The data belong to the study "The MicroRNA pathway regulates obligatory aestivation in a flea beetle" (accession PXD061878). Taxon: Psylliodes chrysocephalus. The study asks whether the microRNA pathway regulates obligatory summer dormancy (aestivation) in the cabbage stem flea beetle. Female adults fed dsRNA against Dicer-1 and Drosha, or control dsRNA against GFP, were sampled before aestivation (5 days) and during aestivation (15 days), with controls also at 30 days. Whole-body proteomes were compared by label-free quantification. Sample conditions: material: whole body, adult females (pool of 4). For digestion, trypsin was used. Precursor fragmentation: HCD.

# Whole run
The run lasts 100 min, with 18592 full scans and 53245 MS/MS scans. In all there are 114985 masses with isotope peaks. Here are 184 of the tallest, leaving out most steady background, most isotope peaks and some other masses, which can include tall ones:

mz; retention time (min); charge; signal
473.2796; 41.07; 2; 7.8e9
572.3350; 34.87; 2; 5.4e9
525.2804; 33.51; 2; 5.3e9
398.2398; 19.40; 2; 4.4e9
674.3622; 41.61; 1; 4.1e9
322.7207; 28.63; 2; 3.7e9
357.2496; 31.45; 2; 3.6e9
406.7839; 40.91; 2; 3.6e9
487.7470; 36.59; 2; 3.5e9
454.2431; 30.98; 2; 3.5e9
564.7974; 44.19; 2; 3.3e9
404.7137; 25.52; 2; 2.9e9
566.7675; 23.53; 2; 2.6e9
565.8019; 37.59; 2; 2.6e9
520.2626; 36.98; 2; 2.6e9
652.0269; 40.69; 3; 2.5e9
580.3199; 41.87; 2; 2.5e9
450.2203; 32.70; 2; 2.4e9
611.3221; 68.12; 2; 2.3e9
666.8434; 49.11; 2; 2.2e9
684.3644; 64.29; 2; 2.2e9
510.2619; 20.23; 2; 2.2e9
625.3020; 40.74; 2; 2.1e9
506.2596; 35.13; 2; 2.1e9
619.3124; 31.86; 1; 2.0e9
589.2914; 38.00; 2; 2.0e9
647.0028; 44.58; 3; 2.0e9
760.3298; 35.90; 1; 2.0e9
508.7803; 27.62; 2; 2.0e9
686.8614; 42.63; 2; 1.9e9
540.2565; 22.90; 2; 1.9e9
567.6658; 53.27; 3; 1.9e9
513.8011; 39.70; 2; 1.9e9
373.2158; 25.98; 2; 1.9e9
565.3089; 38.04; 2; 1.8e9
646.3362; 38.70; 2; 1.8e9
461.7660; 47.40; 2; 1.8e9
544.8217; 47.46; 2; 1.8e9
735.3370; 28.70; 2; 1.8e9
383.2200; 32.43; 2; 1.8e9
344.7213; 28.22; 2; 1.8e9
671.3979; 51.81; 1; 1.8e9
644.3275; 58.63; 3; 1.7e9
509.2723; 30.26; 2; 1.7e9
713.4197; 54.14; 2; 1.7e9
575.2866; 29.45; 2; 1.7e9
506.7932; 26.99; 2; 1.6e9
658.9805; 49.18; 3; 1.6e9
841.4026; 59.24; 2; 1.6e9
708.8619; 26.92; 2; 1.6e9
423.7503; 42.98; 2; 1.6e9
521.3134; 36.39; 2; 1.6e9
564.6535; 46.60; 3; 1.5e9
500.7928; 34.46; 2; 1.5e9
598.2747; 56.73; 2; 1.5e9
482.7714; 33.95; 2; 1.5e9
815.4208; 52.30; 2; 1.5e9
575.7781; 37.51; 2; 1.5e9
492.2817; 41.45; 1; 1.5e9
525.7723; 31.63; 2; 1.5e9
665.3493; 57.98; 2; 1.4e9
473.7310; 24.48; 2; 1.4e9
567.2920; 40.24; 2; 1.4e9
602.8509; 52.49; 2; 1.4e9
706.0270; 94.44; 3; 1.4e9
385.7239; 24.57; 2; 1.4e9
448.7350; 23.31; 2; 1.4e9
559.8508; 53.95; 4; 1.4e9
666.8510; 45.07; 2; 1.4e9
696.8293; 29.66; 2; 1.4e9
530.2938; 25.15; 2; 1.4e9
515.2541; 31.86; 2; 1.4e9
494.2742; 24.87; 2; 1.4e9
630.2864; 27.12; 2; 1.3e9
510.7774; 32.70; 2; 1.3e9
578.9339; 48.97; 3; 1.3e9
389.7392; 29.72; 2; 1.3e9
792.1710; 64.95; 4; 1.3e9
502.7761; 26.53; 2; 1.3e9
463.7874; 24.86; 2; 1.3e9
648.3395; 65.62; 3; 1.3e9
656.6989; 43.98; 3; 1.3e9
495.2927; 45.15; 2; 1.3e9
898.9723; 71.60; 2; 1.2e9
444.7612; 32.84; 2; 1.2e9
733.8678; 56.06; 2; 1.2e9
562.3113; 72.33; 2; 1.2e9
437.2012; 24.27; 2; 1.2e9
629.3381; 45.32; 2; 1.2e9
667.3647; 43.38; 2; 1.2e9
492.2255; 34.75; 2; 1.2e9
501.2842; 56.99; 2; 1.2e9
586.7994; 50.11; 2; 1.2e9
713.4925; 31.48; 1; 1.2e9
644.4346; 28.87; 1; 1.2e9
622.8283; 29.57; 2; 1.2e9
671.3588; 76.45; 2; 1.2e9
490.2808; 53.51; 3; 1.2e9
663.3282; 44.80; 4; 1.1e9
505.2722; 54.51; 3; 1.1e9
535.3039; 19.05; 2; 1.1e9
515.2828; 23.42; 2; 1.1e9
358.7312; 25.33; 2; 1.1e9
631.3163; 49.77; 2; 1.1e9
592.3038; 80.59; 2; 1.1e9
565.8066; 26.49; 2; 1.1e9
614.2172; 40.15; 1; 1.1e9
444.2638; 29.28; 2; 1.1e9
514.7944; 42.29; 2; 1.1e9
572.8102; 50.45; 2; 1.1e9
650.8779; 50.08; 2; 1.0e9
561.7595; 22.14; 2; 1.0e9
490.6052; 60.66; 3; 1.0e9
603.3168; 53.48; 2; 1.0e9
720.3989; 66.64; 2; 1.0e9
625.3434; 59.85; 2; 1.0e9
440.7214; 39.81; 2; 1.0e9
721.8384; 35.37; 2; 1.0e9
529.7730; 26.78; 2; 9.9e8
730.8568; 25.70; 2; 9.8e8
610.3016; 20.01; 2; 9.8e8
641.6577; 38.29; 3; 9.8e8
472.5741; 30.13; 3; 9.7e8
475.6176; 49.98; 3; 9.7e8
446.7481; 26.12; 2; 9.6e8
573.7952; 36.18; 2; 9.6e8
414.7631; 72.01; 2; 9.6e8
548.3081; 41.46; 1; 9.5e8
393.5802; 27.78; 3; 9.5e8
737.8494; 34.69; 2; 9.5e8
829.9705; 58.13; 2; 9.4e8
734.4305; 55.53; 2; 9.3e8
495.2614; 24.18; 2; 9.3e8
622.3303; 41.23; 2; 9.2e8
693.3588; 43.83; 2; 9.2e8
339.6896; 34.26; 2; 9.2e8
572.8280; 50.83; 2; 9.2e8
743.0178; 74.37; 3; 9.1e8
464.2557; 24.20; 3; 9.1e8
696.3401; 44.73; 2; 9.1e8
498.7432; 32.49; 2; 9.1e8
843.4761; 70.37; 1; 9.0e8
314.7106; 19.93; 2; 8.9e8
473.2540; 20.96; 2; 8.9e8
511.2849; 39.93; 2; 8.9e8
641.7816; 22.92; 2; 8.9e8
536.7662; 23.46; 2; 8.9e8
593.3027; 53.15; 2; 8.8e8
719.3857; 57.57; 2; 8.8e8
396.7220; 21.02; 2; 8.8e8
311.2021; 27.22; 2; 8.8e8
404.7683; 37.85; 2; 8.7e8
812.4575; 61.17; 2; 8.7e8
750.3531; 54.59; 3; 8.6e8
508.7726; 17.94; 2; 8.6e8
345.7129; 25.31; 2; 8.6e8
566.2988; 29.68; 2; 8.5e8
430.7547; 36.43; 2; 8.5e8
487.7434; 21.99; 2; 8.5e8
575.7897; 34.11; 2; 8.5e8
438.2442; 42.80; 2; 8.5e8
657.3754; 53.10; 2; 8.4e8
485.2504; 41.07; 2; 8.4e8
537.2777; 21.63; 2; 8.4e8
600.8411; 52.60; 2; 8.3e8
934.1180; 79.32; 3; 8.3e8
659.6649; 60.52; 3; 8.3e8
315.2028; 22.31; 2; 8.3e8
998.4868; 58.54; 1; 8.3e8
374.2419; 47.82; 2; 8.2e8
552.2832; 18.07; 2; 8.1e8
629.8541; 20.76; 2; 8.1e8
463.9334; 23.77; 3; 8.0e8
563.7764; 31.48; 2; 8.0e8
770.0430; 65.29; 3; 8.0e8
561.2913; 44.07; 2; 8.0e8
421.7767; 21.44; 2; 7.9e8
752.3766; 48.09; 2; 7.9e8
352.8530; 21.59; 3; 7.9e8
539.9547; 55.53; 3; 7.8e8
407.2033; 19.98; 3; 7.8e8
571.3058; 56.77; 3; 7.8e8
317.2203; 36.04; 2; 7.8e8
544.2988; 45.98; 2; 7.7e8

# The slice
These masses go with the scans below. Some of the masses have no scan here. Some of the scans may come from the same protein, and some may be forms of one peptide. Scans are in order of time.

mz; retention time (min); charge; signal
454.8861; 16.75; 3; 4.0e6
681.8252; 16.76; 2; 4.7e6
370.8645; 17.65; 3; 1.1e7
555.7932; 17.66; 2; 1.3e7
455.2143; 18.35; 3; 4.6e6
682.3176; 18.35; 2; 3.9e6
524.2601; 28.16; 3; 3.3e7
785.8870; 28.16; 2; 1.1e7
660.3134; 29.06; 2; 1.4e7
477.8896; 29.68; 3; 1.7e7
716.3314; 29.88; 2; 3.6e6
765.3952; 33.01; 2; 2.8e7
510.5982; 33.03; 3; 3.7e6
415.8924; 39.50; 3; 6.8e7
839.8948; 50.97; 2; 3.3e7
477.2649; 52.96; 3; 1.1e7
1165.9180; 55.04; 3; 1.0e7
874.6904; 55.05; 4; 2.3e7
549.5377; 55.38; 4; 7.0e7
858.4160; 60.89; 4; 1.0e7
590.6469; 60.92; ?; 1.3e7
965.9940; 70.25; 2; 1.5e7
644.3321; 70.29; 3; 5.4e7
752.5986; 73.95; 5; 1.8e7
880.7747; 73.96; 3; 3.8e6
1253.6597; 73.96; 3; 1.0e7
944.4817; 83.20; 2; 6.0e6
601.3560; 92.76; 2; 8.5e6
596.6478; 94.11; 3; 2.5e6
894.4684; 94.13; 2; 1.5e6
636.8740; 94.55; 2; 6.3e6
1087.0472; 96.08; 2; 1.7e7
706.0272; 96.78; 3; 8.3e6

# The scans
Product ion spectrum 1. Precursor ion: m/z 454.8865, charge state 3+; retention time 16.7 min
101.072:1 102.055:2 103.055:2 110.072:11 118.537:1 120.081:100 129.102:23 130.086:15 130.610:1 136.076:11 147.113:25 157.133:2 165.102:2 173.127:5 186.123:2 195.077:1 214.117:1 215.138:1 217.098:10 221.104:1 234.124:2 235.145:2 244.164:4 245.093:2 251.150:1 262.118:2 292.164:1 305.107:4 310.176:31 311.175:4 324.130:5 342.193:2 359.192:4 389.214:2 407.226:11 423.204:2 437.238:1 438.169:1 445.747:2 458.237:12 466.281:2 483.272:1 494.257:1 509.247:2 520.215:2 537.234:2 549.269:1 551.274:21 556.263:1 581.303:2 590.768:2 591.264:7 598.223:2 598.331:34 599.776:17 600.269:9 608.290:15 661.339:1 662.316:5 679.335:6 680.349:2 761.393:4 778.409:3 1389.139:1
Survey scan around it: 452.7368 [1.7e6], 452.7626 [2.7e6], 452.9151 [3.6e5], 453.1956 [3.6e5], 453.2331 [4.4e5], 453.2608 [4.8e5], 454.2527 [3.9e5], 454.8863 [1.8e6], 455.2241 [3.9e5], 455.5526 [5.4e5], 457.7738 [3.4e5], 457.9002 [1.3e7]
First choice: FNGEHVQGSPYK (99%)
Source protein: Filamin (PSYICH_LOCUS4462, A0A9P0GBA2)
Fragment ions:
120.081  imm(F)
310.176  y2
147.113  y1
129.102  y1-H2O
130.086  y1-NH3
608.290  y11++
458.237  y8++
110.072  imm(H)
407.226  y3
136.076  imm(Y)
679.335  y6
662.316  y6-NH3
324.130  internal GEH
778.409  y7
262.118  b2
245.093  b2-NH3
102.055  imm(E)
234.124  a2
292.164  y2-H2O
494.257  y4
438.169  internal NGEH
101.072  imm(Q)

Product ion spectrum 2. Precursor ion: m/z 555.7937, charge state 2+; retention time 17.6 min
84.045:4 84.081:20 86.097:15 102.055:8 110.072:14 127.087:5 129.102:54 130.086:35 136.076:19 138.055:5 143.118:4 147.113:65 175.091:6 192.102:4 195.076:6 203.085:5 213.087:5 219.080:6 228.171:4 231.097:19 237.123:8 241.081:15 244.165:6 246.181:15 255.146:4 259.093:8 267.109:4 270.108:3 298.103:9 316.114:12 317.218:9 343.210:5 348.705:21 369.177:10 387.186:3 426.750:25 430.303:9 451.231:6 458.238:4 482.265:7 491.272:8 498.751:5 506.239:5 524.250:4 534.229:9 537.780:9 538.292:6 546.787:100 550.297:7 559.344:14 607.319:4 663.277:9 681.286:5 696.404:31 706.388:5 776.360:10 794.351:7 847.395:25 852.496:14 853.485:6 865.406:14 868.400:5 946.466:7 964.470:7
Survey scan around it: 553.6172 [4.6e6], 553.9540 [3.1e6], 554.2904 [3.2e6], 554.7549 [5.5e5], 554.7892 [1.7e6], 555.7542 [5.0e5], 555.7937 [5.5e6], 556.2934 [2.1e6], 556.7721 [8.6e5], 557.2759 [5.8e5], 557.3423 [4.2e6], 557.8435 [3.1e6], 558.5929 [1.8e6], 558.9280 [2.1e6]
First choice: EEGVHELAVK (99%)
Source protein: Filamin (PSYICH_LOCUS4462, A0A9P0GBA2)
Fragment ions:
546.787  precursor-H2O++
147.113  y1
129.102  y1-H2O
130.086  y1-NH3
696.404  y6
847.395  b8-H2O
426.750  y8++
348.705  y6++
84.081  imm(K-NH3)
231.097  a2
241.081  b2-H2O
246.181  y2
86.097  imm(L/I)
852.496  y8
865.406  b8
110.072  imm(H)
559.344  y5
316.114  b3
776.360  b7-H2O
430.303  y4
663.277  b6-H2O
317.218  y3
298.103  b3-H2O
534.229  b5-H2O
102.055  a1
259.093  b2
491.272  y9++
964.470  b9
482.265  y9-H2O++
946.466  b9-H2O
451.231  internal HELA
681.286  b6
84.045  imm(E-H2O)
267.109  internal HE
228.171  y2-H2O

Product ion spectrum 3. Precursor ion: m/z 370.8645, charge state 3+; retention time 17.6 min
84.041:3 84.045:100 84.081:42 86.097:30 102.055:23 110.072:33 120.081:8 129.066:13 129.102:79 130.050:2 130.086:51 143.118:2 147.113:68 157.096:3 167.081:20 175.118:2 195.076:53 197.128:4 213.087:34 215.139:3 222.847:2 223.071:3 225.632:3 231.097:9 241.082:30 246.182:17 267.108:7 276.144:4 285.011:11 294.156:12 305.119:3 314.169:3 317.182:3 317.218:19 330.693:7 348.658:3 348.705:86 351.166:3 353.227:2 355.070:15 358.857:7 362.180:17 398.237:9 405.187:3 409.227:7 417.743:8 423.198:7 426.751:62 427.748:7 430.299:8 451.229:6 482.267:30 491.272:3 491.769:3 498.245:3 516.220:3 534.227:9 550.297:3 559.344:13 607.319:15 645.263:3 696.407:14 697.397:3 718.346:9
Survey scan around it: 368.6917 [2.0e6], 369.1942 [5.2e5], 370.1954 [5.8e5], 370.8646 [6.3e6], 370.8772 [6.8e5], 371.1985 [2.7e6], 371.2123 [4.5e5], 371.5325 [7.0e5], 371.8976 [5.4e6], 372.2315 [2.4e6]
The same neutral mass as scan 2, in a different charge state and at about the same time. Shared peaks include scan 2's y2, y3, y4, y5, y6, y6++, y8++ and y9++.
First choice: EEGVHELAVK (99%)
Source protein: Filamin (PSYICH_LOCUS4462, A0A9P0GBA2)
Fragment ions:
84.045  imm(E-H2O)
348.705  y6++
129.102  y1-H2O
147.113  y1
426.751  y8++
130.086  y1-NH3
84.081  imm(K-NH3)
110.072  imm(H)
241.082  b2-H2O
482.267  y9-H2O++
86.097  imm(L/I)
102.055  a1
317.218  y3
246.182  y2
696.407  y6
559.344  y5
294.156  internal GVH
534.227  b5-H2O
231.097  a2
398.237  y7++
430.299  y4
417.743  y8-H2O++
423.198  internal EGVH
267.108  internal HE
451.229  internal HELA
157.096  internal GV
314.169  internal ELA
491.769  y9++ iso1
491.272  y9++

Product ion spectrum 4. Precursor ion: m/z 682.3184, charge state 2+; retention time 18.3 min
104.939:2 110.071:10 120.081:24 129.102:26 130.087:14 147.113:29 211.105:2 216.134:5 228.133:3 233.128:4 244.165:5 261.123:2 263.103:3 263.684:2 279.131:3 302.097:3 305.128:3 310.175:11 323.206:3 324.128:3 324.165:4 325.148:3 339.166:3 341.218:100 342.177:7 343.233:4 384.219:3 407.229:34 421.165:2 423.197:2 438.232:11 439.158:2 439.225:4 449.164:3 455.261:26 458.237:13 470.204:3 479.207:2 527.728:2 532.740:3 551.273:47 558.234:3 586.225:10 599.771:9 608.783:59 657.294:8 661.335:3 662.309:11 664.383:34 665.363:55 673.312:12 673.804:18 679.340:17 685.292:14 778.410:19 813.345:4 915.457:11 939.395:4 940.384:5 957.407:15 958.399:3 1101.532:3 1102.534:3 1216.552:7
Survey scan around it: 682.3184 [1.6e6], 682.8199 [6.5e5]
Against scan 1, this peptide measures about 0.98 Da heavier. Shared peaks include scan 1's y1, y2, y3, y6, y7 and y8++. Shifted by that mass, divided by the ion's charge: scan 1's b2 to 263.103, y11++ to 608.783.
First choice: FN[Deamidated]GEHVQGSPYK (99%)
Source protein: Filamin (PSYICH_LOCUS4462, A0A9P0GBA2)
Fragment ions:
608.783  y11++
551.273  y5
407.229  y3
147.113  y1
129.102  y1-H2O
120.081  imm(F)
778.410  y7
673.804  precursor-NH3++
679.340  y6
957.407  b9
130.087  y1-NH3
685.292  b6
458.237  y8++
673.312  precursor-H2O++
310.175  y2
662.309  y6-NH3
915.457  y8
110.071  imm(H)
586.225  b5
599.771  y11-H2O++
657.294  a6
1216.552  y11
940.384  b9-NH3
939.395  b9-H2O
233.128  internal PY-CO
813.345  b7
558.234  a5
1102.534  y10 iso1
302.097  internal N[Deamidated]GE
228.133  internal VQ
324.128  internal GEH
470.204  b9-H2O++
661.335  y6-H2O
1101.532  y10
449.164  b4
263.103  b2
479.207  b9++
527.728  b10++
261.123  internal PY
439.158  internal N[Deamidated]GEH
423.197  internal GEHV

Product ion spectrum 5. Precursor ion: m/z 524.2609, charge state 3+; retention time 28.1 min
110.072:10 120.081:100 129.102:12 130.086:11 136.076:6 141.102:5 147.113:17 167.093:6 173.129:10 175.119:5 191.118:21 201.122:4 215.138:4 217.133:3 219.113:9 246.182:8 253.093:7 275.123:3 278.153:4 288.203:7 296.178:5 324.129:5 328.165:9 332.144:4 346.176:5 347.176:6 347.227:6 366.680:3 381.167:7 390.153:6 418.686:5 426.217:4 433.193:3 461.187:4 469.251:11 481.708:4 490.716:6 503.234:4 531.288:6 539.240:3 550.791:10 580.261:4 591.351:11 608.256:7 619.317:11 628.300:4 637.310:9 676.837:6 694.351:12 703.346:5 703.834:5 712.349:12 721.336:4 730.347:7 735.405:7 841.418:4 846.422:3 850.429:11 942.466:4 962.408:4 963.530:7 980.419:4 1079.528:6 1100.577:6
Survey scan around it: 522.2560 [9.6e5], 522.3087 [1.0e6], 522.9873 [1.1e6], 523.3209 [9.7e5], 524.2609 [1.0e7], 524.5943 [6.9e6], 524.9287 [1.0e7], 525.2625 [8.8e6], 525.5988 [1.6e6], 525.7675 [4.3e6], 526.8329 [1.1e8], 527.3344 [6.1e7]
First choice: FADHHLDGSPFTVK (99%)
Source protein: Filamin (PSYICH_LOCUS4462, A0A9P0GBA2)
Fragment ions:
120.081  imm(F)
191.118  a2
147.113  y1
712.349  y13++
129.102  y1-H2O
619.317  y11++
130.086  y1-NH3
850.429  y8
591.351  y5
550.791  y10++
110.072  imm(H)
173.129  internal TV-CO
219.113  b2
328.165  internal PFT-H2O
246.182  y2
608.256  b5
963.530  y9
735.405  y7
253.093  internal DH
490.716  b9++
347.227  y3
676.837  y12++
1100.577  y10
390.153  internal DHH
296.178  y5++
703.346  y13-H2O++
324.129  internal ADH
418.686  b7++
346.176  internal PFT
703.834  b13-H2O++
980.419  b9
201.122  internal TV
580.261  a5
962.408  b9-H2O
721.336  b6
461.187  internal ADHH
481.708  b9-H2O++
503.234  internal DHHL
275.123  internal HH
539.240  b10++

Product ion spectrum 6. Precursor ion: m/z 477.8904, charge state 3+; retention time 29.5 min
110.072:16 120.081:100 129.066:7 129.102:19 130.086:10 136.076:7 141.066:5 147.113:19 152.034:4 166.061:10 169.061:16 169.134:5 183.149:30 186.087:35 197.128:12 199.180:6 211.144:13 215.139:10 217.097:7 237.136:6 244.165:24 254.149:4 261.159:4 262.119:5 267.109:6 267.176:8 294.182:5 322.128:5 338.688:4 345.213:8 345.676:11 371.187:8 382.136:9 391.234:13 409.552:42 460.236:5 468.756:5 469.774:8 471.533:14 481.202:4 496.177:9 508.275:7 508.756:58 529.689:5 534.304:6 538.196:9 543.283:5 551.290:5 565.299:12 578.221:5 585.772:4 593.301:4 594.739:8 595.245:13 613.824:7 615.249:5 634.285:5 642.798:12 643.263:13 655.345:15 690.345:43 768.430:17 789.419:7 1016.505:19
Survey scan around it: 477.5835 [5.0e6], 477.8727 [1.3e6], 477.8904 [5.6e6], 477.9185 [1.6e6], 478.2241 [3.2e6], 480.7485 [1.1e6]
First choice: FNDEHVPDSPFK (99%)
Source protein: Filamin (PSYICH_LOCUS4462, A0A9P0GBA2)
Fragment ions:
120.081  imm(F)
690.345  y6
129.102  y1-H2O
147.113  y1
110.072  imm(H)
391.234  y3
642.798  y11++
345.676  y6++
130.086  y1-NH3
382.136  internal DEH
496.177  internal NDEH
789.419  y7
322.128  b5++
294.182  y2
262.119  b2
585.772  y10++
593.301  y5
481.202  internal DEHV
Another precursor seems to contribute: GQLFYTPK (2+), giving b2 186.087, y2 244.165, y3 345.213, y4 508.275, y5 655.345, y6 768.430

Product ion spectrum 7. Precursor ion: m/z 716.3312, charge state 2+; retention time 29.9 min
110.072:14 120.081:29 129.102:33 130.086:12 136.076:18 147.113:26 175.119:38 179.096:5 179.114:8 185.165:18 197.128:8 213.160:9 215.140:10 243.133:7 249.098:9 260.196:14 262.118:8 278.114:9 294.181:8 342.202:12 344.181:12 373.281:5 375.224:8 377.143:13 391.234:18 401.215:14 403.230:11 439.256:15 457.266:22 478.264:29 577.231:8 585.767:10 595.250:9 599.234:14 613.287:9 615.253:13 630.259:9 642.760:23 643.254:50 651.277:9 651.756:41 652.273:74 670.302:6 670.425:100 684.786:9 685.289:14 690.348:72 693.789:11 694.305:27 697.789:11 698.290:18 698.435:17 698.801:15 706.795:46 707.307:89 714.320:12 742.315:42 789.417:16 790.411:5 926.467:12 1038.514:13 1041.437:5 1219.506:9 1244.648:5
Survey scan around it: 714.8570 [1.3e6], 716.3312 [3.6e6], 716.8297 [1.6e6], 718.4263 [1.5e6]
Same neutral mass as scan 6, in a different charge state and at about the same time. Recurring here: that scan's b2, y1, y2, y3, y6, y7 and y10++.
First choice: FNDEHVPDSPFK (99%)
Source protein: Filamin (PSYICH_LOCUS4462, A0A9P0GBA2)
Fragment ions:
690.348  y6
643.254  b5
742.315  b6
129.102  y1-H2O
120.081  imm(F)
478.264  y4
147.113  y1
391.234  y3
789.417  y7
110.072  imm(H)
615.253  a5
377.143  b3
714.320  a6
926.467  y8
130.086  y1-NH3
585.767  y10++
262.118  b2
294.181  y2
1041.437  b9

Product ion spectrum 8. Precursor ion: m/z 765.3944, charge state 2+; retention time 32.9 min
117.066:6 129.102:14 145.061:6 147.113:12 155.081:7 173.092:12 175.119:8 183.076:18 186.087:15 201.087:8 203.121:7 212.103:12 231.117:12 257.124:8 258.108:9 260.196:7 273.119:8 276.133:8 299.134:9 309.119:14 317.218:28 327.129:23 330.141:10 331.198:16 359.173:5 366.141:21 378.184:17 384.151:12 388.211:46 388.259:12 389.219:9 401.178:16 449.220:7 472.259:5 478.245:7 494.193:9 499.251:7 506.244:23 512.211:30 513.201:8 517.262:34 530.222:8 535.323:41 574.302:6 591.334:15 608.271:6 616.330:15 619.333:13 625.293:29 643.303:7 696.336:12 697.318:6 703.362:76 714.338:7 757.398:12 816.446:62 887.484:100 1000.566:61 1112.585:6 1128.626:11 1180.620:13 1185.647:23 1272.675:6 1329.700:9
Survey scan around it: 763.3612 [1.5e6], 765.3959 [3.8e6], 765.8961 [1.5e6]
First choice: EAGSGQLAISVEGPSK (99%)
Source protein: Filamin (PSYICH_LOCUS4462, A0A9P0GBA2)
Fragment ions:
887.484  y9
703.362  y7
816.446  y8
1000.566  y10
517.262  y5
512.211  b6-H2O
625.293  b7-H2O
1185.647  y12
327.129  b4-H2O
183.076  b2-H2O
331.198  y3
186.087  internal GQ
616.330  y6
129.102  y1-H2O
147.113  y1
173.092  a2
696.336  b8-H2O
384.151  b5-H2O
1128.626  y11
330.141  internal GSGQ
1329.700  y14
258.108  b3
273.119  internal SGQ
201.087  b2
530.222  b6
714.338  b8
499.251  y5-H2O
643.303  b7
155.081  internal GP
145.061  internal GS
697.318  b8-NH3
117.066  internal GS-CO
1272.675  y13

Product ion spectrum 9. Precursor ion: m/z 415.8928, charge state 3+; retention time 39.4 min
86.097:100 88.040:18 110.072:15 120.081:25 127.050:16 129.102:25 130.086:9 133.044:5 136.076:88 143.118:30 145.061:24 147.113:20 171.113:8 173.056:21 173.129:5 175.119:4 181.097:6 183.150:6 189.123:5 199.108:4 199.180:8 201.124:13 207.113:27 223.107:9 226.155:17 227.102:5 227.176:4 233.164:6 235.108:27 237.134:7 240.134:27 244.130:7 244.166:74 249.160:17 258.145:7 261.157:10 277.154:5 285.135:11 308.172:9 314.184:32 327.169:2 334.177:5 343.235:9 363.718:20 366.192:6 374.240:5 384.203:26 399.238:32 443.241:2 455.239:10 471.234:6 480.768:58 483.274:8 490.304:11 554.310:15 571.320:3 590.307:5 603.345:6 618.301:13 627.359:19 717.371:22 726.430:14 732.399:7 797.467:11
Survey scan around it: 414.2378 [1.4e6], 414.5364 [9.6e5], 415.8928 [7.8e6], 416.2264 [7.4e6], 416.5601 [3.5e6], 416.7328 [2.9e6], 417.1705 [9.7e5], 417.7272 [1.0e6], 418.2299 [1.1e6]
First choice: DGLYAVHFVPK (99%)
Source protein: Filamin (PSYICH_LOCUS4462, A0A9P0GBA2)
Fragment ions:
86.097  imm(L/I)
136.076  imm(Y)
244.166  y2
480.768  y8++
399.238  y7++
314.184  y5++
143.118  internal GL-CO
235.108  internal YA
207.113  internal YA-CO
384.203  internal VHF
129.102  y1-H2O
120.081  imm(F)
145.061  a2
173.056  b2
363.718  y6++
147.113  y1
627.359  y5
88.040  a1
249.160  internal LY-CO
226.155  y2-H2O
110.072  imm(H)
726.430  y6
797.467  y7
490.304  y4
285.135  internal HF
455.239  internal AVHF
308.172  internal AVH
343.235  y3
130.086  y1-NH3
483.274  internal VHFV
171.113  internal GL
258.145  a3
237.134  internal VH
471.234  internal YAVH
277.154  internal LY
334.177  internal GLY

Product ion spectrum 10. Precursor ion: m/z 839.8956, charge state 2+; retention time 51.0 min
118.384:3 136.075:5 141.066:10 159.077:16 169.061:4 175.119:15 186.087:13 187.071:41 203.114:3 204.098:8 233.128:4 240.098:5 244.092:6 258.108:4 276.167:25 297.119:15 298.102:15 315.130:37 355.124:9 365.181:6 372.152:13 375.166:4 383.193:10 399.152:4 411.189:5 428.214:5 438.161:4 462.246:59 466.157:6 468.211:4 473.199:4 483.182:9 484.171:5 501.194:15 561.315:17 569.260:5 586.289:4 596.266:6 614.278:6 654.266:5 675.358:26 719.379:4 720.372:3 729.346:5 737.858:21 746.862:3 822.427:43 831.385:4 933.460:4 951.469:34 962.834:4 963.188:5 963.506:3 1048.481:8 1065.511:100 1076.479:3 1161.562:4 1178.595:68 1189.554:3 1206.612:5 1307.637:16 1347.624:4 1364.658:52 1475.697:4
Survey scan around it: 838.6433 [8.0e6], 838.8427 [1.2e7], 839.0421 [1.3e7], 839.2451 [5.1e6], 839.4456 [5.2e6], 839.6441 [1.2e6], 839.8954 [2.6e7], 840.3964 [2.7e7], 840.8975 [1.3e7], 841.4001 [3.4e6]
First choice: GEQGEINEFNVWTR (99%)
Source protein: Filamin (PSYICH_LOCUS4462, A0A9P0GBA2)
Fragment ions:
1065.511  y8
1178.595  y9
462.246  y3
1364.658  y11
822.427  y6
187.071  b2
315.130  b3
951.469  y7
675.358  y5
276.167  y2
737.858  y12-H2O++
561.315  y4
1307.637  y10
159.077  a2
501.194  b5
297.119  b3-H2O
298.102  b3-NH3
175.119  y1
372.152  b4
186.087  internal QG
355.124  b4-NH3
483.182  b5-H2O
1048.481  y8-NH3
244.092  internal NE
596.266  b6-H2O
614.278  b6
240.098  internal EQ-H2O
484.171  b5-NH3
428.214  internal QGEI
1475.697  y12-NH3
258.108  internal EQ
933.460  y7-H2O
169.061  b2-H2O
831.385  precursor-NH3++
1161.562  y9-NH3
1347.624  y11-NH3
473.199  a5
746.862  y12++

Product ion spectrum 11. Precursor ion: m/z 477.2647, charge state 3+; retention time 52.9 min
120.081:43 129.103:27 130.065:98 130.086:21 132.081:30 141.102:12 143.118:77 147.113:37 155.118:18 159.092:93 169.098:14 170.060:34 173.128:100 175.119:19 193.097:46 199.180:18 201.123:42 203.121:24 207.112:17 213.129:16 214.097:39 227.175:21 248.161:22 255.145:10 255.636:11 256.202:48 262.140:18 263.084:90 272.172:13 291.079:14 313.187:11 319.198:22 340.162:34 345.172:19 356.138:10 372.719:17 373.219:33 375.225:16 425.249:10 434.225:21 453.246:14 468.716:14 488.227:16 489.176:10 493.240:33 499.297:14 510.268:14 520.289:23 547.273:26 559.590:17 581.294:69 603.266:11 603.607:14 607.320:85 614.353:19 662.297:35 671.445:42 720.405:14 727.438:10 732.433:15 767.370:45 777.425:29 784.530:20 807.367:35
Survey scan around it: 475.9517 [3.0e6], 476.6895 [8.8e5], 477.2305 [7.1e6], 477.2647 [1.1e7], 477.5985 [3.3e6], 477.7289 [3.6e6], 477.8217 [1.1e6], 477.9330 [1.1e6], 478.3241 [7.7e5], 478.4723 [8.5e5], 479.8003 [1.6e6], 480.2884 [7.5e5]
First choice: SLPAGNIGISFTPR (99%)
Source protein: Filamin (PSYICH_LOCUS4462, A0A9P0GBA2)
Fragment ions:
173.128  a2
607.320  y5
120.081  imm(F)
201.123  b2
340.162  internal PAGN
373.219  y3
777.425  y7
520.289  y4
175.119  y1
510.268  internal PAGNIG
720.405  y6
453.246  internal PAGNI
272.172  y2
255.145  y2-NH3
Another precursor seems to contribute: WWFDATK (2+), giving y1 147.113, y2 248.161, y3 319.198, y4 434.225, y5 581.294, y6 767.370

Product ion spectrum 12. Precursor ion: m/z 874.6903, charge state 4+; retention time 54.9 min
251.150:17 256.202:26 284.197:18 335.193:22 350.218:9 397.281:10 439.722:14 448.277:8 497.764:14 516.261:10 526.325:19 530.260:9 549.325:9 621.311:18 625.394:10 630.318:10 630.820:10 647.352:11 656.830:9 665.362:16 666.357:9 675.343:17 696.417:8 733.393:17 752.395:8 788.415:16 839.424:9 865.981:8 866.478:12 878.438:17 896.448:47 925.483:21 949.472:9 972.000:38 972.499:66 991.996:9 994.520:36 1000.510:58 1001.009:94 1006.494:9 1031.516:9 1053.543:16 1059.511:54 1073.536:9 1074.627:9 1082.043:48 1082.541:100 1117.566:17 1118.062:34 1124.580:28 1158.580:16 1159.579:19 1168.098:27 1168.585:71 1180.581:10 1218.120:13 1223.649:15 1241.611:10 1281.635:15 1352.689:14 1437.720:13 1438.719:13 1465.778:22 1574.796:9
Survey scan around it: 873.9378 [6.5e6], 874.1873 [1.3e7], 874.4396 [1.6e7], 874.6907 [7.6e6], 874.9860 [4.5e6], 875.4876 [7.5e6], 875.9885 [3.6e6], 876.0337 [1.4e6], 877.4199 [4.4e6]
First choice: IHVDSISSGYVTAYGPGLTHGVTGEPSNFTISTK selected as M+3 (99%)
Source protein: Filamin (PSYICH_LOCUS4462, A0A9P0GBA2)
Fragment ions:
1082.541  b32+++
1001.009  y20++ iso1
972.499  y19++ iso1
1000.510  y20++
1059.511  b10
1082.043  y21++
896.448  b9
972.000  y19++
994.520  y9
1118.062  y22++ iso1
335.193  y3
1159.579  y23-NH3++
621.311  b12-H2O++
1117.566  y22++
251.150  b2
878.438  b9-H2O
1158.580  b11
665.362  b6
1281.635  y12
497.764  y9++
439.722  b9-H2O++
1438.719  y14 iso1
1437.720  y14
647.352  b6-H2O
630.820  b12++ iso1
630.318  b12++
1180.581  y11
1241.611  b12-H2O
656.830  b13-H2O++
1031.516  a10
839.424  b8
991.996  y20-NH3++
530.260  b10++
1073.536  y21-NH3++
350.218  b3
1574.796  y15
549.325  y5
752.395  b7
448.277  y4

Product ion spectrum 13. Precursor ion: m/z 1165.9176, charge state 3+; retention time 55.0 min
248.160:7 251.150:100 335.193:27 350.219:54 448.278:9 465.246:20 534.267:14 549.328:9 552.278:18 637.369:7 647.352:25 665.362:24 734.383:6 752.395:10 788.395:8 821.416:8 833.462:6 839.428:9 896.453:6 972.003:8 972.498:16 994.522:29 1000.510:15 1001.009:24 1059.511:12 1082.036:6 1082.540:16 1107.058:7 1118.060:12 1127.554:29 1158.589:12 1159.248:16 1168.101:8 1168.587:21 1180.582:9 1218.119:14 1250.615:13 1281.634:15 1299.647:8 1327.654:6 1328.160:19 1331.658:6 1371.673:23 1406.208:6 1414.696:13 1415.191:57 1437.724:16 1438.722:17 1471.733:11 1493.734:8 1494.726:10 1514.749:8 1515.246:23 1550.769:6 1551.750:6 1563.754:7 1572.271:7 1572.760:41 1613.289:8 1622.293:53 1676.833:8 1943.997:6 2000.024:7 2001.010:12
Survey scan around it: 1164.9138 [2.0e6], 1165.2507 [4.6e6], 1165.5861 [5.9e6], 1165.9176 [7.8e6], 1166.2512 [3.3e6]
First choice: IHVDSISSGYVTAYGPGLTHGVTGEPSNFTISTK selected as M+3 (98%)
Source protein: Filamin (PSYICH_LOCUS4462, A0A9P0GBA2)
Fragment ions:
251.150  b2
1415.191  y28++ iso1
350.219  b3
1572.760  y31++ iso1
994.522  y9
335.193  y3
647.352  b6-H2O
665.362  b6
1001.009  y20++ iso1
1515.246  y30++ iso1
465.246  b4
1328.160  y26++ iso1
552.278  b5
1438.722  y14 iso1
1437.724  y14
972.498  y19++ iso1
1159.248  precursor-NH3+++
1082.540  y21++ iso1
1281.634  y12
1000.510  y20++
534.267  b5-H2O
1414.696  y28++
1158.589  b11
1059.511  b10
752.395  b7
1494.726  b14 iso1
549.328  y5
839.428  b8
448.278  y4
1180.582  y11
1493.734  b14
821.416  b8-H2O
1514.749  y30++
972.003  y19++
1613.289  y32-NH3++
1572.271  y31++
637.369  a6
2000.024  y20
248.160  y2
1563.754  y31-NH3++
734.383  b7-H2O
1082.036  y21++
896.453  b9
1327.654  y26++

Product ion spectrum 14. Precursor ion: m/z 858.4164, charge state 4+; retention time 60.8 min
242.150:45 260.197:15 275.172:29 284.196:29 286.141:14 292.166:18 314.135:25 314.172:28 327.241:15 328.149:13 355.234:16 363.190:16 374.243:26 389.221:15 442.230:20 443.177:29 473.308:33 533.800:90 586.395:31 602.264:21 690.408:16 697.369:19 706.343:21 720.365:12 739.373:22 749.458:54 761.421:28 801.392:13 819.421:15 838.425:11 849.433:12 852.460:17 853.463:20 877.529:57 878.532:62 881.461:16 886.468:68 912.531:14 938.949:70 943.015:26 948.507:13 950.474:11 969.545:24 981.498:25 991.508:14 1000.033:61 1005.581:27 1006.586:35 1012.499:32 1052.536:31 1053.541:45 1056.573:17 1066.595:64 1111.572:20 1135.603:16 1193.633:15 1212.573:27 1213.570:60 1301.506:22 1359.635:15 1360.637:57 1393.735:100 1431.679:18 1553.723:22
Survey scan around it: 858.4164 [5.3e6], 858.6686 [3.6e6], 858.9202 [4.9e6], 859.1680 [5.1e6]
First choice: AEIQC[Carbamidomethyl]NDNTDGTLNISYKPTEPGYYIVNLK (99%)
Source protein: Filamin (PSYICH_LOCUS4462, A0A9P0GBA2)
Fragment ions:
1393.735  y12
533.800  y9++
886.468  y15++
1066.595  y9
1000.033  y17++
749.458  y6
242.150  internal IQ
473.308  y4
586.395  y5
314.172  b3
761.421  y13++
374.243  y3
943.015  y16++
969.545  y8
1301.506  b12-H2O
602.264  b5
442.230  b4
697.369  y12++
292.166  internal YK
1056.573  y18++
1135.603  y20++
260.197  y2
389.221  internal YKP
912.531  y7
991.508  y17-NH3++
328.149  internal PTE

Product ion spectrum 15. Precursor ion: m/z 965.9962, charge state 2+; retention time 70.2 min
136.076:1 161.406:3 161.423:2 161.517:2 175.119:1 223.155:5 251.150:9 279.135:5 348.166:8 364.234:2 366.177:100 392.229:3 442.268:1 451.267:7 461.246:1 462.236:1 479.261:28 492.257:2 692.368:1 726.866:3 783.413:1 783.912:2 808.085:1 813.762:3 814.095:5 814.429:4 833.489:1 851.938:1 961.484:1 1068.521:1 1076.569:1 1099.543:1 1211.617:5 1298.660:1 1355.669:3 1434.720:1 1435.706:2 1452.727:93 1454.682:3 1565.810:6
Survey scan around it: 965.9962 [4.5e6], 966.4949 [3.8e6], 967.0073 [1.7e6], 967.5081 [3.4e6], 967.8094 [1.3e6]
First choice: DIHIPGSPFQFTVGPYR (99%)
Source protein: Filamin (PSYICH_LOCUS4462, A0A9P0GBA2)
Fragment ions:
366.177  b3
1452.727  y13
479.261  b4
251.150  internal IH
348.166  b3-H2O
451.267  a4
1565.810  y14
1211.617  y10
223.155  internal IH-CO
1355.669  y12
726.866  y13++
1435.706  y13-NH3
364.234  internal IHI
492.257  y4
783.912  y14++ iso1
136.076  imm(Y)
783.413  y14++
692.368  y6
1434.720  y13-H2O
175.119  y1
461.246  b4-H2O
1298.660  y11
851.938  y15++

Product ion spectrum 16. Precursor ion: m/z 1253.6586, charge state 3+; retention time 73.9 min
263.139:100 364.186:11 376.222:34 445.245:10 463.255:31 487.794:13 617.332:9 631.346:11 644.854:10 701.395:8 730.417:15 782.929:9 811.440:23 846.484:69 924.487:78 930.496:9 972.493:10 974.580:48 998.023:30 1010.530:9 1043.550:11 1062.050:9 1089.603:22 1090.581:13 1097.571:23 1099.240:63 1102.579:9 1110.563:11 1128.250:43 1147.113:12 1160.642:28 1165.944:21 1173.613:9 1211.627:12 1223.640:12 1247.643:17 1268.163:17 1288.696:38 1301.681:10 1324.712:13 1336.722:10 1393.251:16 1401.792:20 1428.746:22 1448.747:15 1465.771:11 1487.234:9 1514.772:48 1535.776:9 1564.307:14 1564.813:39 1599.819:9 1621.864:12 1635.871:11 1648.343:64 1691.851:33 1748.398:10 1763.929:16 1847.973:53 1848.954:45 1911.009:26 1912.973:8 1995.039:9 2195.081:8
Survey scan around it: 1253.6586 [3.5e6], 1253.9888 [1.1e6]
First choice: VYISPAVGDAHLLEVAQFPEGYIQADKPSQFIVR selected as M+1 (99%)
Source protein: Filamin (PSYICH_LOCUS4462, A0A9P0GBA2)
Fragment ions:
263.139  b2
924.487  y16++
846.484  y7
1648.343  y30++
1847.973  y16
974.580  y8
1514.772  y27++
1128.250  y31+++
1564.813  b15
1288.696  y11
376.222  b3
1691.851  y31++
463.255  b4
998.023  y17++
1160.642  y10
1911.009  b18
1097.571  b21++
811.440  y14++
1428.746  y25++
1089.603  y9
1165.944  y32+++
1401.792  y12
1247.643  precursor-NH3+++
1268.163  y22++
1763.929  b17
1393.251  y24++
730.417  b7
1564.307  y28++
487.794  y8++
1324.712  y23++
1147.113  y20++
1621.864  y14
1223.640  b12
1211.627  y21++
1110.563  b11
631.346  b6
1635.871  b16
1465.771  b14
364.186  internal YIS
445.245  b4-H2O
1748.398  y32++
1336.722  b13
644.854  y11++
1599.819  y29++
1062.050  y18++
782.929  b15++
1995.039  y17
701.395  y12++

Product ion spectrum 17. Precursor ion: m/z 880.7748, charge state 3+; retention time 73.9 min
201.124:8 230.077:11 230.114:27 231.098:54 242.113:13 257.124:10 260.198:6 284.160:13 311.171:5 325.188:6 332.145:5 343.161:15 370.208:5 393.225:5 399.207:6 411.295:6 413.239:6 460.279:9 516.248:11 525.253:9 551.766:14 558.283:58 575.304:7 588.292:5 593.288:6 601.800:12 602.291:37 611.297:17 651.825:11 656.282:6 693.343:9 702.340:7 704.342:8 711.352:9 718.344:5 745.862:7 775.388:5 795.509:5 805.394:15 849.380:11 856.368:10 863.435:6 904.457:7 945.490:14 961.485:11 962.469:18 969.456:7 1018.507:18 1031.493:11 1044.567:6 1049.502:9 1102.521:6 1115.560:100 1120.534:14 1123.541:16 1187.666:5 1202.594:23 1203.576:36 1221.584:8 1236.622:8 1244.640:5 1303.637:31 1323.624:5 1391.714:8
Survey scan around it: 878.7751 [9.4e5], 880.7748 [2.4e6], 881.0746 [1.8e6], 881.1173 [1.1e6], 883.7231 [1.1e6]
First choice: MPGITSFDLSATVTSP[Oxidation]GGVTEDAEIK selected as M+1 (55%); M[Oxidation]PGITSFDLSATVTSPGGVTEDAEIK selected as M+1 (20%); MP[Oxidation]GITSFDLSATVTSPGGVTEDAEIK selected as M+1 (10%)
The fragments leave the site open.
Source protein: Filamin (PSYICH_LOCUS4462, A0A9P0GBA2)
Fragment ions for the first candidate:
558.283  y5-NH3
1203.576  b12-H2O
1018.507  y10
962.469  b9
805.394  y7
1120.534  b11
849.380  b8
961.485  y9
1031.493  b10-H2O
460.279  y4
1049.502  b10
1221.584  b12
704.342  y6
575.304  y5
904.457  y8
1102.521  b11-H2O
260.198  y2
399.207  b4

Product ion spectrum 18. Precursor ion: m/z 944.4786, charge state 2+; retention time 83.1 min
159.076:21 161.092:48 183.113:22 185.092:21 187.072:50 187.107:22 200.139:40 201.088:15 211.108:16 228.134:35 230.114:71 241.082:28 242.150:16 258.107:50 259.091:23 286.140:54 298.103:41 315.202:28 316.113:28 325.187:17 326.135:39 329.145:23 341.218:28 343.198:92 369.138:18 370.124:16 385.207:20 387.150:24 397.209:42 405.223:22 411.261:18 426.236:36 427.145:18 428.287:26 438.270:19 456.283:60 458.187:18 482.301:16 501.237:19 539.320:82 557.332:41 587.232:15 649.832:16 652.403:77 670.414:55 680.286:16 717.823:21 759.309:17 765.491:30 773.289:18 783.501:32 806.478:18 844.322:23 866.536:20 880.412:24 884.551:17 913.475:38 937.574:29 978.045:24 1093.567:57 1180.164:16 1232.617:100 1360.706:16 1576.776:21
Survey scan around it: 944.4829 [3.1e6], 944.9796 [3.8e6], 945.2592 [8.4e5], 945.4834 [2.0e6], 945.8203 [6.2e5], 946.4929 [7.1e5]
First choice: TGALITLLTAAQEEEGEAA (99%)
Source protein: EF-hand domain-containing protein (PSYICH_LOCUS14767, A0A9P0D530)
Fragment ions:
343.198  b4
539.320  b6-H2O
652.403  b7-H2O
230.114  b3
456.283  b5
670.414  b7
258.107  internal GEA
161.092  y2
557.332  b6
298.103  internal EEG-H2O
783.501  b8
765.491  b8-H2O
937.574  b10-H2O
316.113  internal EEG
315.202  a4
428.287  a5
387.150  internal QEE
844.322  y8-H2O
329.145  y4-H2O
159.076  b2
866.536  b9-H2O
438.270  b5-H2O
458.187  y5-H2O
369.138  internal QEE-H2O
325.187  b4-H2O
884.551  b9
242.150  internal GAL
587.232  y6-H2O

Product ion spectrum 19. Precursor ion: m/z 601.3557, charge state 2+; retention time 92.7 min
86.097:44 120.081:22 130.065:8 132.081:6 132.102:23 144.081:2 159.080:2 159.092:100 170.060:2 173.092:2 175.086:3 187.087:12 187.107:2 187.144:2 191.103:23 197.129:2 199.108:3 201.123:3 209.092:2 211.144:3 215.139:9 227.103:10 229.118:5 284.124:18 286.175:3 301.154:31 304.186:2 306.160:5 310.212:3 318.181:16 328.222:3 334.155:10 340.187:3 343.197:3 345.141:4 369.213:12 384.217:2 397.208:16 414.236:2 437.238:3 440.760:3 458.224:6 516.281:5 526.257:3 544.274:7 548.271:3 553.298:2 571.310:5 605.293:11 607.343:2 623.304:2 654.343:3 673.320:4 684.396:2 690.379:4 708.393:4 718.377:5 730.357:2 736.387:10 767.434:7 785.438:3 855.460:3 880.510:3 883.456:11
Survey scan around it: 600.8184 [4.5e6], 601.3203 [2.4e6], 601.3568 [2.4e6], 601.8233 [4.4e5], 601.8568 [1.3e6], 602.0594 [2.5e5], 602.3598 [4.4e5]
First choice: IDTGALITLLTA (95%)
Source protein: EF-hand domain-containing protein (PSYICH_LOCUS14767, A0A9P0D530)
Fragment ions:
86.097  imm(L/I)
191.103  y2
767.434  b8-H2O
458.224  b5
571.310  b6
229.118  b2
345.141  internal DTGA
328.222  internal LIT
785.438  b8
201.123  a2
310.212  internal LIT-H2O
286.175  y3-H2O
880.510  b9-H2O
343.197  internal TGAL
304.186  y3
553.298  b6-H2O
684.396  b7
173.092  y2-H2O

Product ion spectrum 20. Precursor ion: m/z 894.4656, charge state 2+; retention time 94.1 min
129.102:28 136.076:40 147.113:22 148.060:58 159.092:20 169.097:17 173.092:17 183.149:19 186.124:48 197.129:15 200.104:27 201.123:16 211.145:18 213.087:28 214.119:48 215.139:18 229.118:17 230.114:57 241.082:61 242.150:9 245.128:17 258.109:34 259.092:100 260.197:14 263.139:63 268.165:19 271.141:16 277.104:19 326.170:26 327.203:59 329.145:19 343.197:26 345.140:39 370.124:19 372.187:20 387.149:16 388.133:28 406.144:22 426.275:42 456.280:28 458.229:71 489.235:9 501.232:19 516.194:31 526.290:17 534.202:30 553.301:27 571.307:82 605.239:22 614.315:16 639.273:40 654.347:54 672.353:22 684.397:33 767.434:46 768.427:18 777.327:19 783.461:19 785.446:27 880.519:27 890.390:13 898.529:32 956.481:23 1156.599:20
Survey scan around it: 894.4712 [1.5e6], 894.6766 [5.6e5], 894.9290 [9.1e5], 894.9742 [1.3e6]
Compared with scan 19, the neutral mass is about 586.22 Da heavier. Recurring here: that scan's b2, b5, b6, b7 and b8. Shifted by that mass: scan 19's y2 to 777.327 (y7 here).
First choice: IDTGALITLLTAAQEEE (99%)
Source protein: EF-hand domain-containing protein (PSYICH_LOCUS14767, A0A9P0D530)
Fragment ions:
259.092  y2-H2O
571.307  b6
458.229  b5
148.060  y1
230.114  internal TGA
767.434  b8-H2O
345.140  internal DTGA
684.397  b7
898.529  b9
516.194  y4-H2O
534.202  y4
388.133  y3-H2O
880.519  b9-H2O
553.301  b6-H2O
785.446  b8
343.197  internal TGAL
605.239  y5
406.144  y3
372.187  internal TAAQ
777.327  y7
277.104  y2
329.145  internal AQE
229.118  b2
201.123  a2
387.149  internal QEE
271.141  internal AAQ
242.150  internal GAL

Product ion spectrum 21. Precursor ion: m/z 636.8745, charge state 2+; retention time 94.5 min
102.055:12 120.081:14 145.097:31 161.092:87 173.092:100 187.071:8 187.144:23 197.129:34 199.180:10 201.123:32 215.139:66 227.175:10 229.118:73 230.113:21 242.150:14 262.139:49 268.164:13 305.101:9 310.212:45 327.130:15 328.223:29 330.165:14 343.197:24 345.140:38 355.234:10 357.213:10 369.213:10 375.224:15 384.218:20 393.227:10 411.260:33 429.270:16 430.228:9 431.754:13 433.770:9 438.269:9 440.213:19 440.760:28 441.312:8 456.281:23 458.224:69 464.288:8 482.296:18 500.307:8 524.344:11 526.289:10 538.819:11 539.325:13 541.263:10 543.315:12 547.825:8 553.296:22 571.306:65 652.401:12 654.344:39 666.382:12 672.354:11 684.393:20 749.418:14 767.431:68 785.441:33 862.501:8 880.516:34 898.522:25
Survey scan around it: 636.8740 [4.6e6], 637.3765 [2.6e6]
Relative to scan 19, this peptide measures about 71.04 Da heavier. The peaks in common include scan 19's b2, b5, b6, b7 and b8. Moved by the same mass: scan 19's y2 to 262.139 (y3 here), y3 to 375.224 (y4 here).
First choice: IDTGALITLLTAA (99%)
Source protein: EF-hand domain-containing protein (PSYICH_LOCUS14767, A0A9P0D530)
Fragment ions:
173.092  internal TA
161.092  y2
229.118  b2
458.224  b5
767.431  b8-H2O
215.139  internal IT
571.306  b6
262.139  y3
310.212  internal LIT-H2O
345.140  internal DTGA
197.129  internal IT-H2O
880.516  b9-H2O
785.441  b8
201.123  a2
145.097  internal TA-CO
328.223  internal LIT
898.522  b9
343.197  internal TGAL
187.144  internal IT-CO
553.296  b6-H2O
230.113  internal TGA
684.393  b7
440.213  b5-H2O
429.270  internal TLLT
375.224  y4
330.165  b3
242.150  internal GAL
666.382  b7-H2O
543.315  a6
199.180  internal LI-CO
357.213  y4-H2O
227.175  internal LI
355.234  internal GALI
430.228  a5

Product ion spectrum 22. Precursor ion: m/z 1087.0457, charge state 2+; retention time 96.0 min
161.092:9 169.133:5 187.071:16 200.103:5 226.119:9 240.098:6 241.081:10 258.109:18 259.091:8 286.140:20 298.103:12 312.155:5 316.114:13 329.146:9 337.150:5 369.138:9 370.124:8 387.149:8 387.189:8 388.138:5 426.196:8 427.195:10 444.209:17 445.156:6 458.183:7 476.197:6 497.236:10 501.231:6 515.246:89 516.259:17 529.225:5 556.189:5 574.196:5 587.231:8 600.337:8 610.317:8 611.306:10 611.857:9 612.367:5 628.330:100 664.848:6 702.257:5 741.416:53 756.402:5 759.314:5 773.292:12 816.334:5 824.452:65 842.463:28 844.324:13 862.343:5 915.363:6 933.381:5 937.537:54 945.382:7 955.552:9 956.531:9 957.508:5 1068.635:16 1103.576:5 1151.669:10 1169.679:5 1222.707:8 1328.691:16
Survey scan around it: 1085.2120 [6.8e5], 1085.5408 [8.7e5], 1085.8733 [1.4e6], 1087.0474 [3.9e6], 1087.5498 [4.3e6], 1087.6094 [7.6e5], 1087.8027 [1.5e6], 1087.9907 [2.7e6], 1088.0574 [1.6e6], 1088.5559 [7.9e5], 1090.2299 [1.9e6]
Against scan 18, the neutral mass is about 285.13 Da heavier. The peaks in common include scan 18's y2. Shifted by that mass: that scan's b2 to 444.209 (b4 here), b3 to 515.246 (b5 here), b4 to 628.330 (b6 here), b5 to 741.416 (b7 here), b6 to 842.463 (b8 here).
First choice: [Carbamidomethyl]-IDTGALITLLTAAQEEEGEAA (75%)
Source protein: EF-hand domain-containing protein (PSYICH_LOCUS14767, A0A9P0D530), if the peptide is right
Fragment ions:
628.330  b6
515.246  b5
824.452  b8-H2O
937.537  b9-H2O
741.416  b7
842.463  b8
286.140  b2
258.109  internal QE
444.209  b4
187.071  internal EG
1068.635  b10
316.114  internal EEG
298.103  internal EEG-H2O
1151.669  b11-H2O
241.081  internal EE-H2O
497.236  b5-H2O
955.552  b9
161.092  y2
329.146  y4-H2O
369.138  internal QEE-H2O
370.124  internal EEE-H2O
600.337  a6
259.091  internal EE
610.317  b6-H2O
426.196  b4-H2O
387.189  b3
587.231  y6-H2O
387.149  internal QEE
1222.707  b12-H2O
240.098  internal QE-H2O
476.197  y5
445.156  internal EEEG
915.363  y9-H2O
388.138  internal EEE
1169.679  b11
200.103  internal AQ
933.381  y9
862.343  y8

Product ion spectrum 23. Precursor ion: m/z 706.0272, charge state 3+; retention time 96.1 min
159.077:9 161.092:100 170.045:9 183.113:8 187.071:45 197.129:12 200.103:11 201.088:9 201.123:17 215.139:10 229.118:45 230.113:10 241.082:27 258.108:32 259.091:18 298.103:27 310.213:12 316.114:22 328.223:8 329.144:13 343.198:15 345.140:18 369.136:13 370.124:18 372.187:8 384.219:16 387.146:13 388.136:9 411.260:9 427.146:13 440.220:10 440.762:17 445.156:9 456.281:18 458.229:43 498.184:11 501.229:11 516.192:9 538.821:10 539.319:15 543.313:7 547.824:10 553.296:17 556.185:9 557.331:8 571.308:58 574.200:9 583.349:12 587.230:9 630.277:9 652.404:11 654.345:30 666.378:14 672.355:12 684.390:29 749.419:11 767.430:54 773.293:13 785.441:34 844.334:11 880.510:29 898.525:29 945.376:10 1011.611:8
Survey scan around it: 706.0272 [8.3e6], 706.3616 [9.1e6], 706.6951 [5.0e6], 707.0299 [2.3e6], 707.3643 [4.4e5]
Compared with scan 18, this peptide measures about 228.12 Da heavier. Shared peaks include scan 18's y2. Shifted by that mass: that scan's b3 to 458.229 (b5 here), b4 to 571.308 (b6 here), b5 to 684.390 (b7 here), b6 to 785.441 (b8 here), b7 to 898.525 (b9 here).
First choice: IDTGALITLLTAAQEEEGEAA (90%)
Source protein: EF-hand domain-containing protein (PSYICH_LOCUS14767, A0A9P0D530)
Fragment ions:
161.092  y2
571.308  b6
767.430  b8-H2O
229.118  b2
187.071  internal EG
458.229  b5
785.441  b8
258.108  internal QE
880.510  b9-H2O
898.525  b9
684.390  b7
241.082  internal EE-H2O
298.103  internal EEG-H2O
316.114  internal EEG
345.140  internal DTGA
259.091  internal EE
370.124  internal EEE-H2O
553.296  b6-H2O
201.123  a2
343.198  internal TGAL
666.378  b7-H2O
329.144  y4-H2O
197.129  internal IT-H2O
310.213  internal LIT-H2O
200.103  internal AQ
844.334  y8-H2O
230.113  internal TGA
215.139  internal IT
388.136  internal EEE
201.088  internal EA
159.077  internal TG
516.192  internal QEEE
445.156  internal EEEG
587.230  y6-H2O
328.223  internal LIT
1011.611  b10
372.187  internal TAAQ
543.313  a6

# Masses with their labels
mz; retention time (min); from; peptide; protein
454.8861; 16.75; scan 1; FNGEHVQGSPYK; Filamin (A0A9P0GBA2)
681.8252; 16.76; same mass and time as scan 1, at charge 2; FNGEHVQGSPYK; Filamin (A0A9P0GBA2)
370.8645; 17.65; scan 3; EEGVHELAVK; Filamin (A0A9P0GBA2)
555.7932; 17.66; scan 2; EEGVHELAVK; Filamin (A0A9P0GBA2)
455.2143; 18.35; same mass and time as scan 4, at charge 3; FN[Deamidated]GEHVQGSPYK; Filamin (A0A9P0GBA2)
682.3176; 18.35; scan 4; FN[Deamidated]GEHVQGSPYK; Filamin (A0A9P0GBA2)
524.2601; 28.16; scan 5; FADHHLDGSPFTVK; Filamin (A0A9P0GBA2)
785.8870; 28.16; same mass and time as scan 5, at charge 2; FADHHLDGSPFTVK; Filamin (A0A9P0GBA2)
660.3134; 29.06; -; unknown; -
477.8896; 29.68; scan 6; FNDEHVPDSPFK; Filamin (A0A9P0GBA2)
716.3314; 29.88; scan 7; FNDEHVPDSPFK; Filamin (A0A9P0GBA2)
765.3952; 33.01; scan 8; EAGSGQLAISVEGPSK; Filamin (A0A9P0GBA2)
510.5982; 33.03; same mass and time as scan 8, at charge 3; EAGSGQLAISVEGPSK; Filamin (A0A9P0GBA2)
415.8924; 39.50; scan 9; DGLYAVHFVPK; Filamin (A0A9P0GBA2)
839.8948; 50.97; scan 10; GEQGEINEFNVWTR; Filamin (A0A9P0GBA2)
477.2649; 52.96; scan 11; SLPAGNIGISFTPR; Filamin (A0A9P0GBA2)
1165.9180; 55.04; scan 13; IHVDSISSGYVTAYGPGLTHGVTGEPSNFTISTK selected as M+3; Filamin (A0A9P0GBA2)
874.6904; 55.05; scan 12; IHVDSISSGYVTAYGPGLTHGVTGEPSNFTISTK selected as M+3; Filamin (A0A9P0GBA2)
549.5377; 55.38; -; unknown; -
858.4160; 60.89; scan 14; AEIQC[Carbamidomethyl]NDNTDGTLNISYKPTEPGYYIVNLK; Filamin (A0A9P0GBA2)
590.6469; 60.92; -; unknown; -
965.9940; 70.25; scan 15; DIHIPGSPFQFTVGPYR; Filamin (A0A9P0GBA2)
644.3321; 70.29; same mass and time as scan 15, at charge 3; DIHIPGSPFQFTVGPYR; Filamin (A0A9P0GBA2)
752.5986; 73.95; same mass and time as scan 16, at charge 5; VYISPAVGDAHLLEVAQFPEGYIQADKPSQFIVR selected as M+1; Filamin (A0A9P0GBA2)
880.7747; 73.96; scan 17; MPGITSFDLSATVTSP[Oxidation]GGVTEDAEIK selected as M+1 (site uncertain); Filamin (A0A9P0GBA2)
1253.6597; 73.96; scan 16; VYISPAVGDAHLLEVAQFPEGYIQADKPSQFIVR selected as M+1; Filamin (A0A9P0GBA2)
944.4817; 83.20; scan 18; TGALITLLTAAQEEEGEAA; EF-hand domain-containing protein (A0A9P0D530)
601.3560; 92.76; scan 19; IDTGALITLLTA; EF-hand domain-containing protein (A0A9P0D530)
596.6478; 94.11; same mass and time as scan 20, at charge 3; IDTGALITLLTAAQEEE; EF-hand domain-containing protein (A0A9P0D530)
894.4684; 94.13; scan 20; IDTGALITLLTAAQEEE; EF-hand domain-containing protein (A0A9P0D530)
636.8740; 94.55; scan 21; IDTGALITLLTAA; EF-hand domain-containing protein (A0A9P0D530)
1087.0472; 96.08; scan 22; [Carbamidomethyl]-IDTGALITLLTAAQEEEGEAA (uncertain); EF-hand domain-containing protein (A0A9P0D530), if the peptide is right
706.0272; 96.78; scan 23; IDTGALITLLTAAQEEEGEAA; EF-hand domain-containing protein (A0A9P0D530)

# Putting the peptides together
- Scans 1, 2, 3, 4, 5, 6, 7, 8, 9, 10, 11, 12, 13, 14, 15, 16 and 17: 13 peptides of Filamin (PSYICH_LOCUS4462, A0A9P0GBA2). These scans cover residues 107-162, 273-286, 362-405, 440-465, 469-479, 492-508, 525-554 and 570-615 of its 904 residues.
- Scans 18, 19, 20, 21 and 23: 5 peptides of EF-hand domain-containing protein (PSYICH_LOCUS14767, A0A9P0D530). These scans cover residues 178-198 of its 198 residues. Scan 22 may belong here too.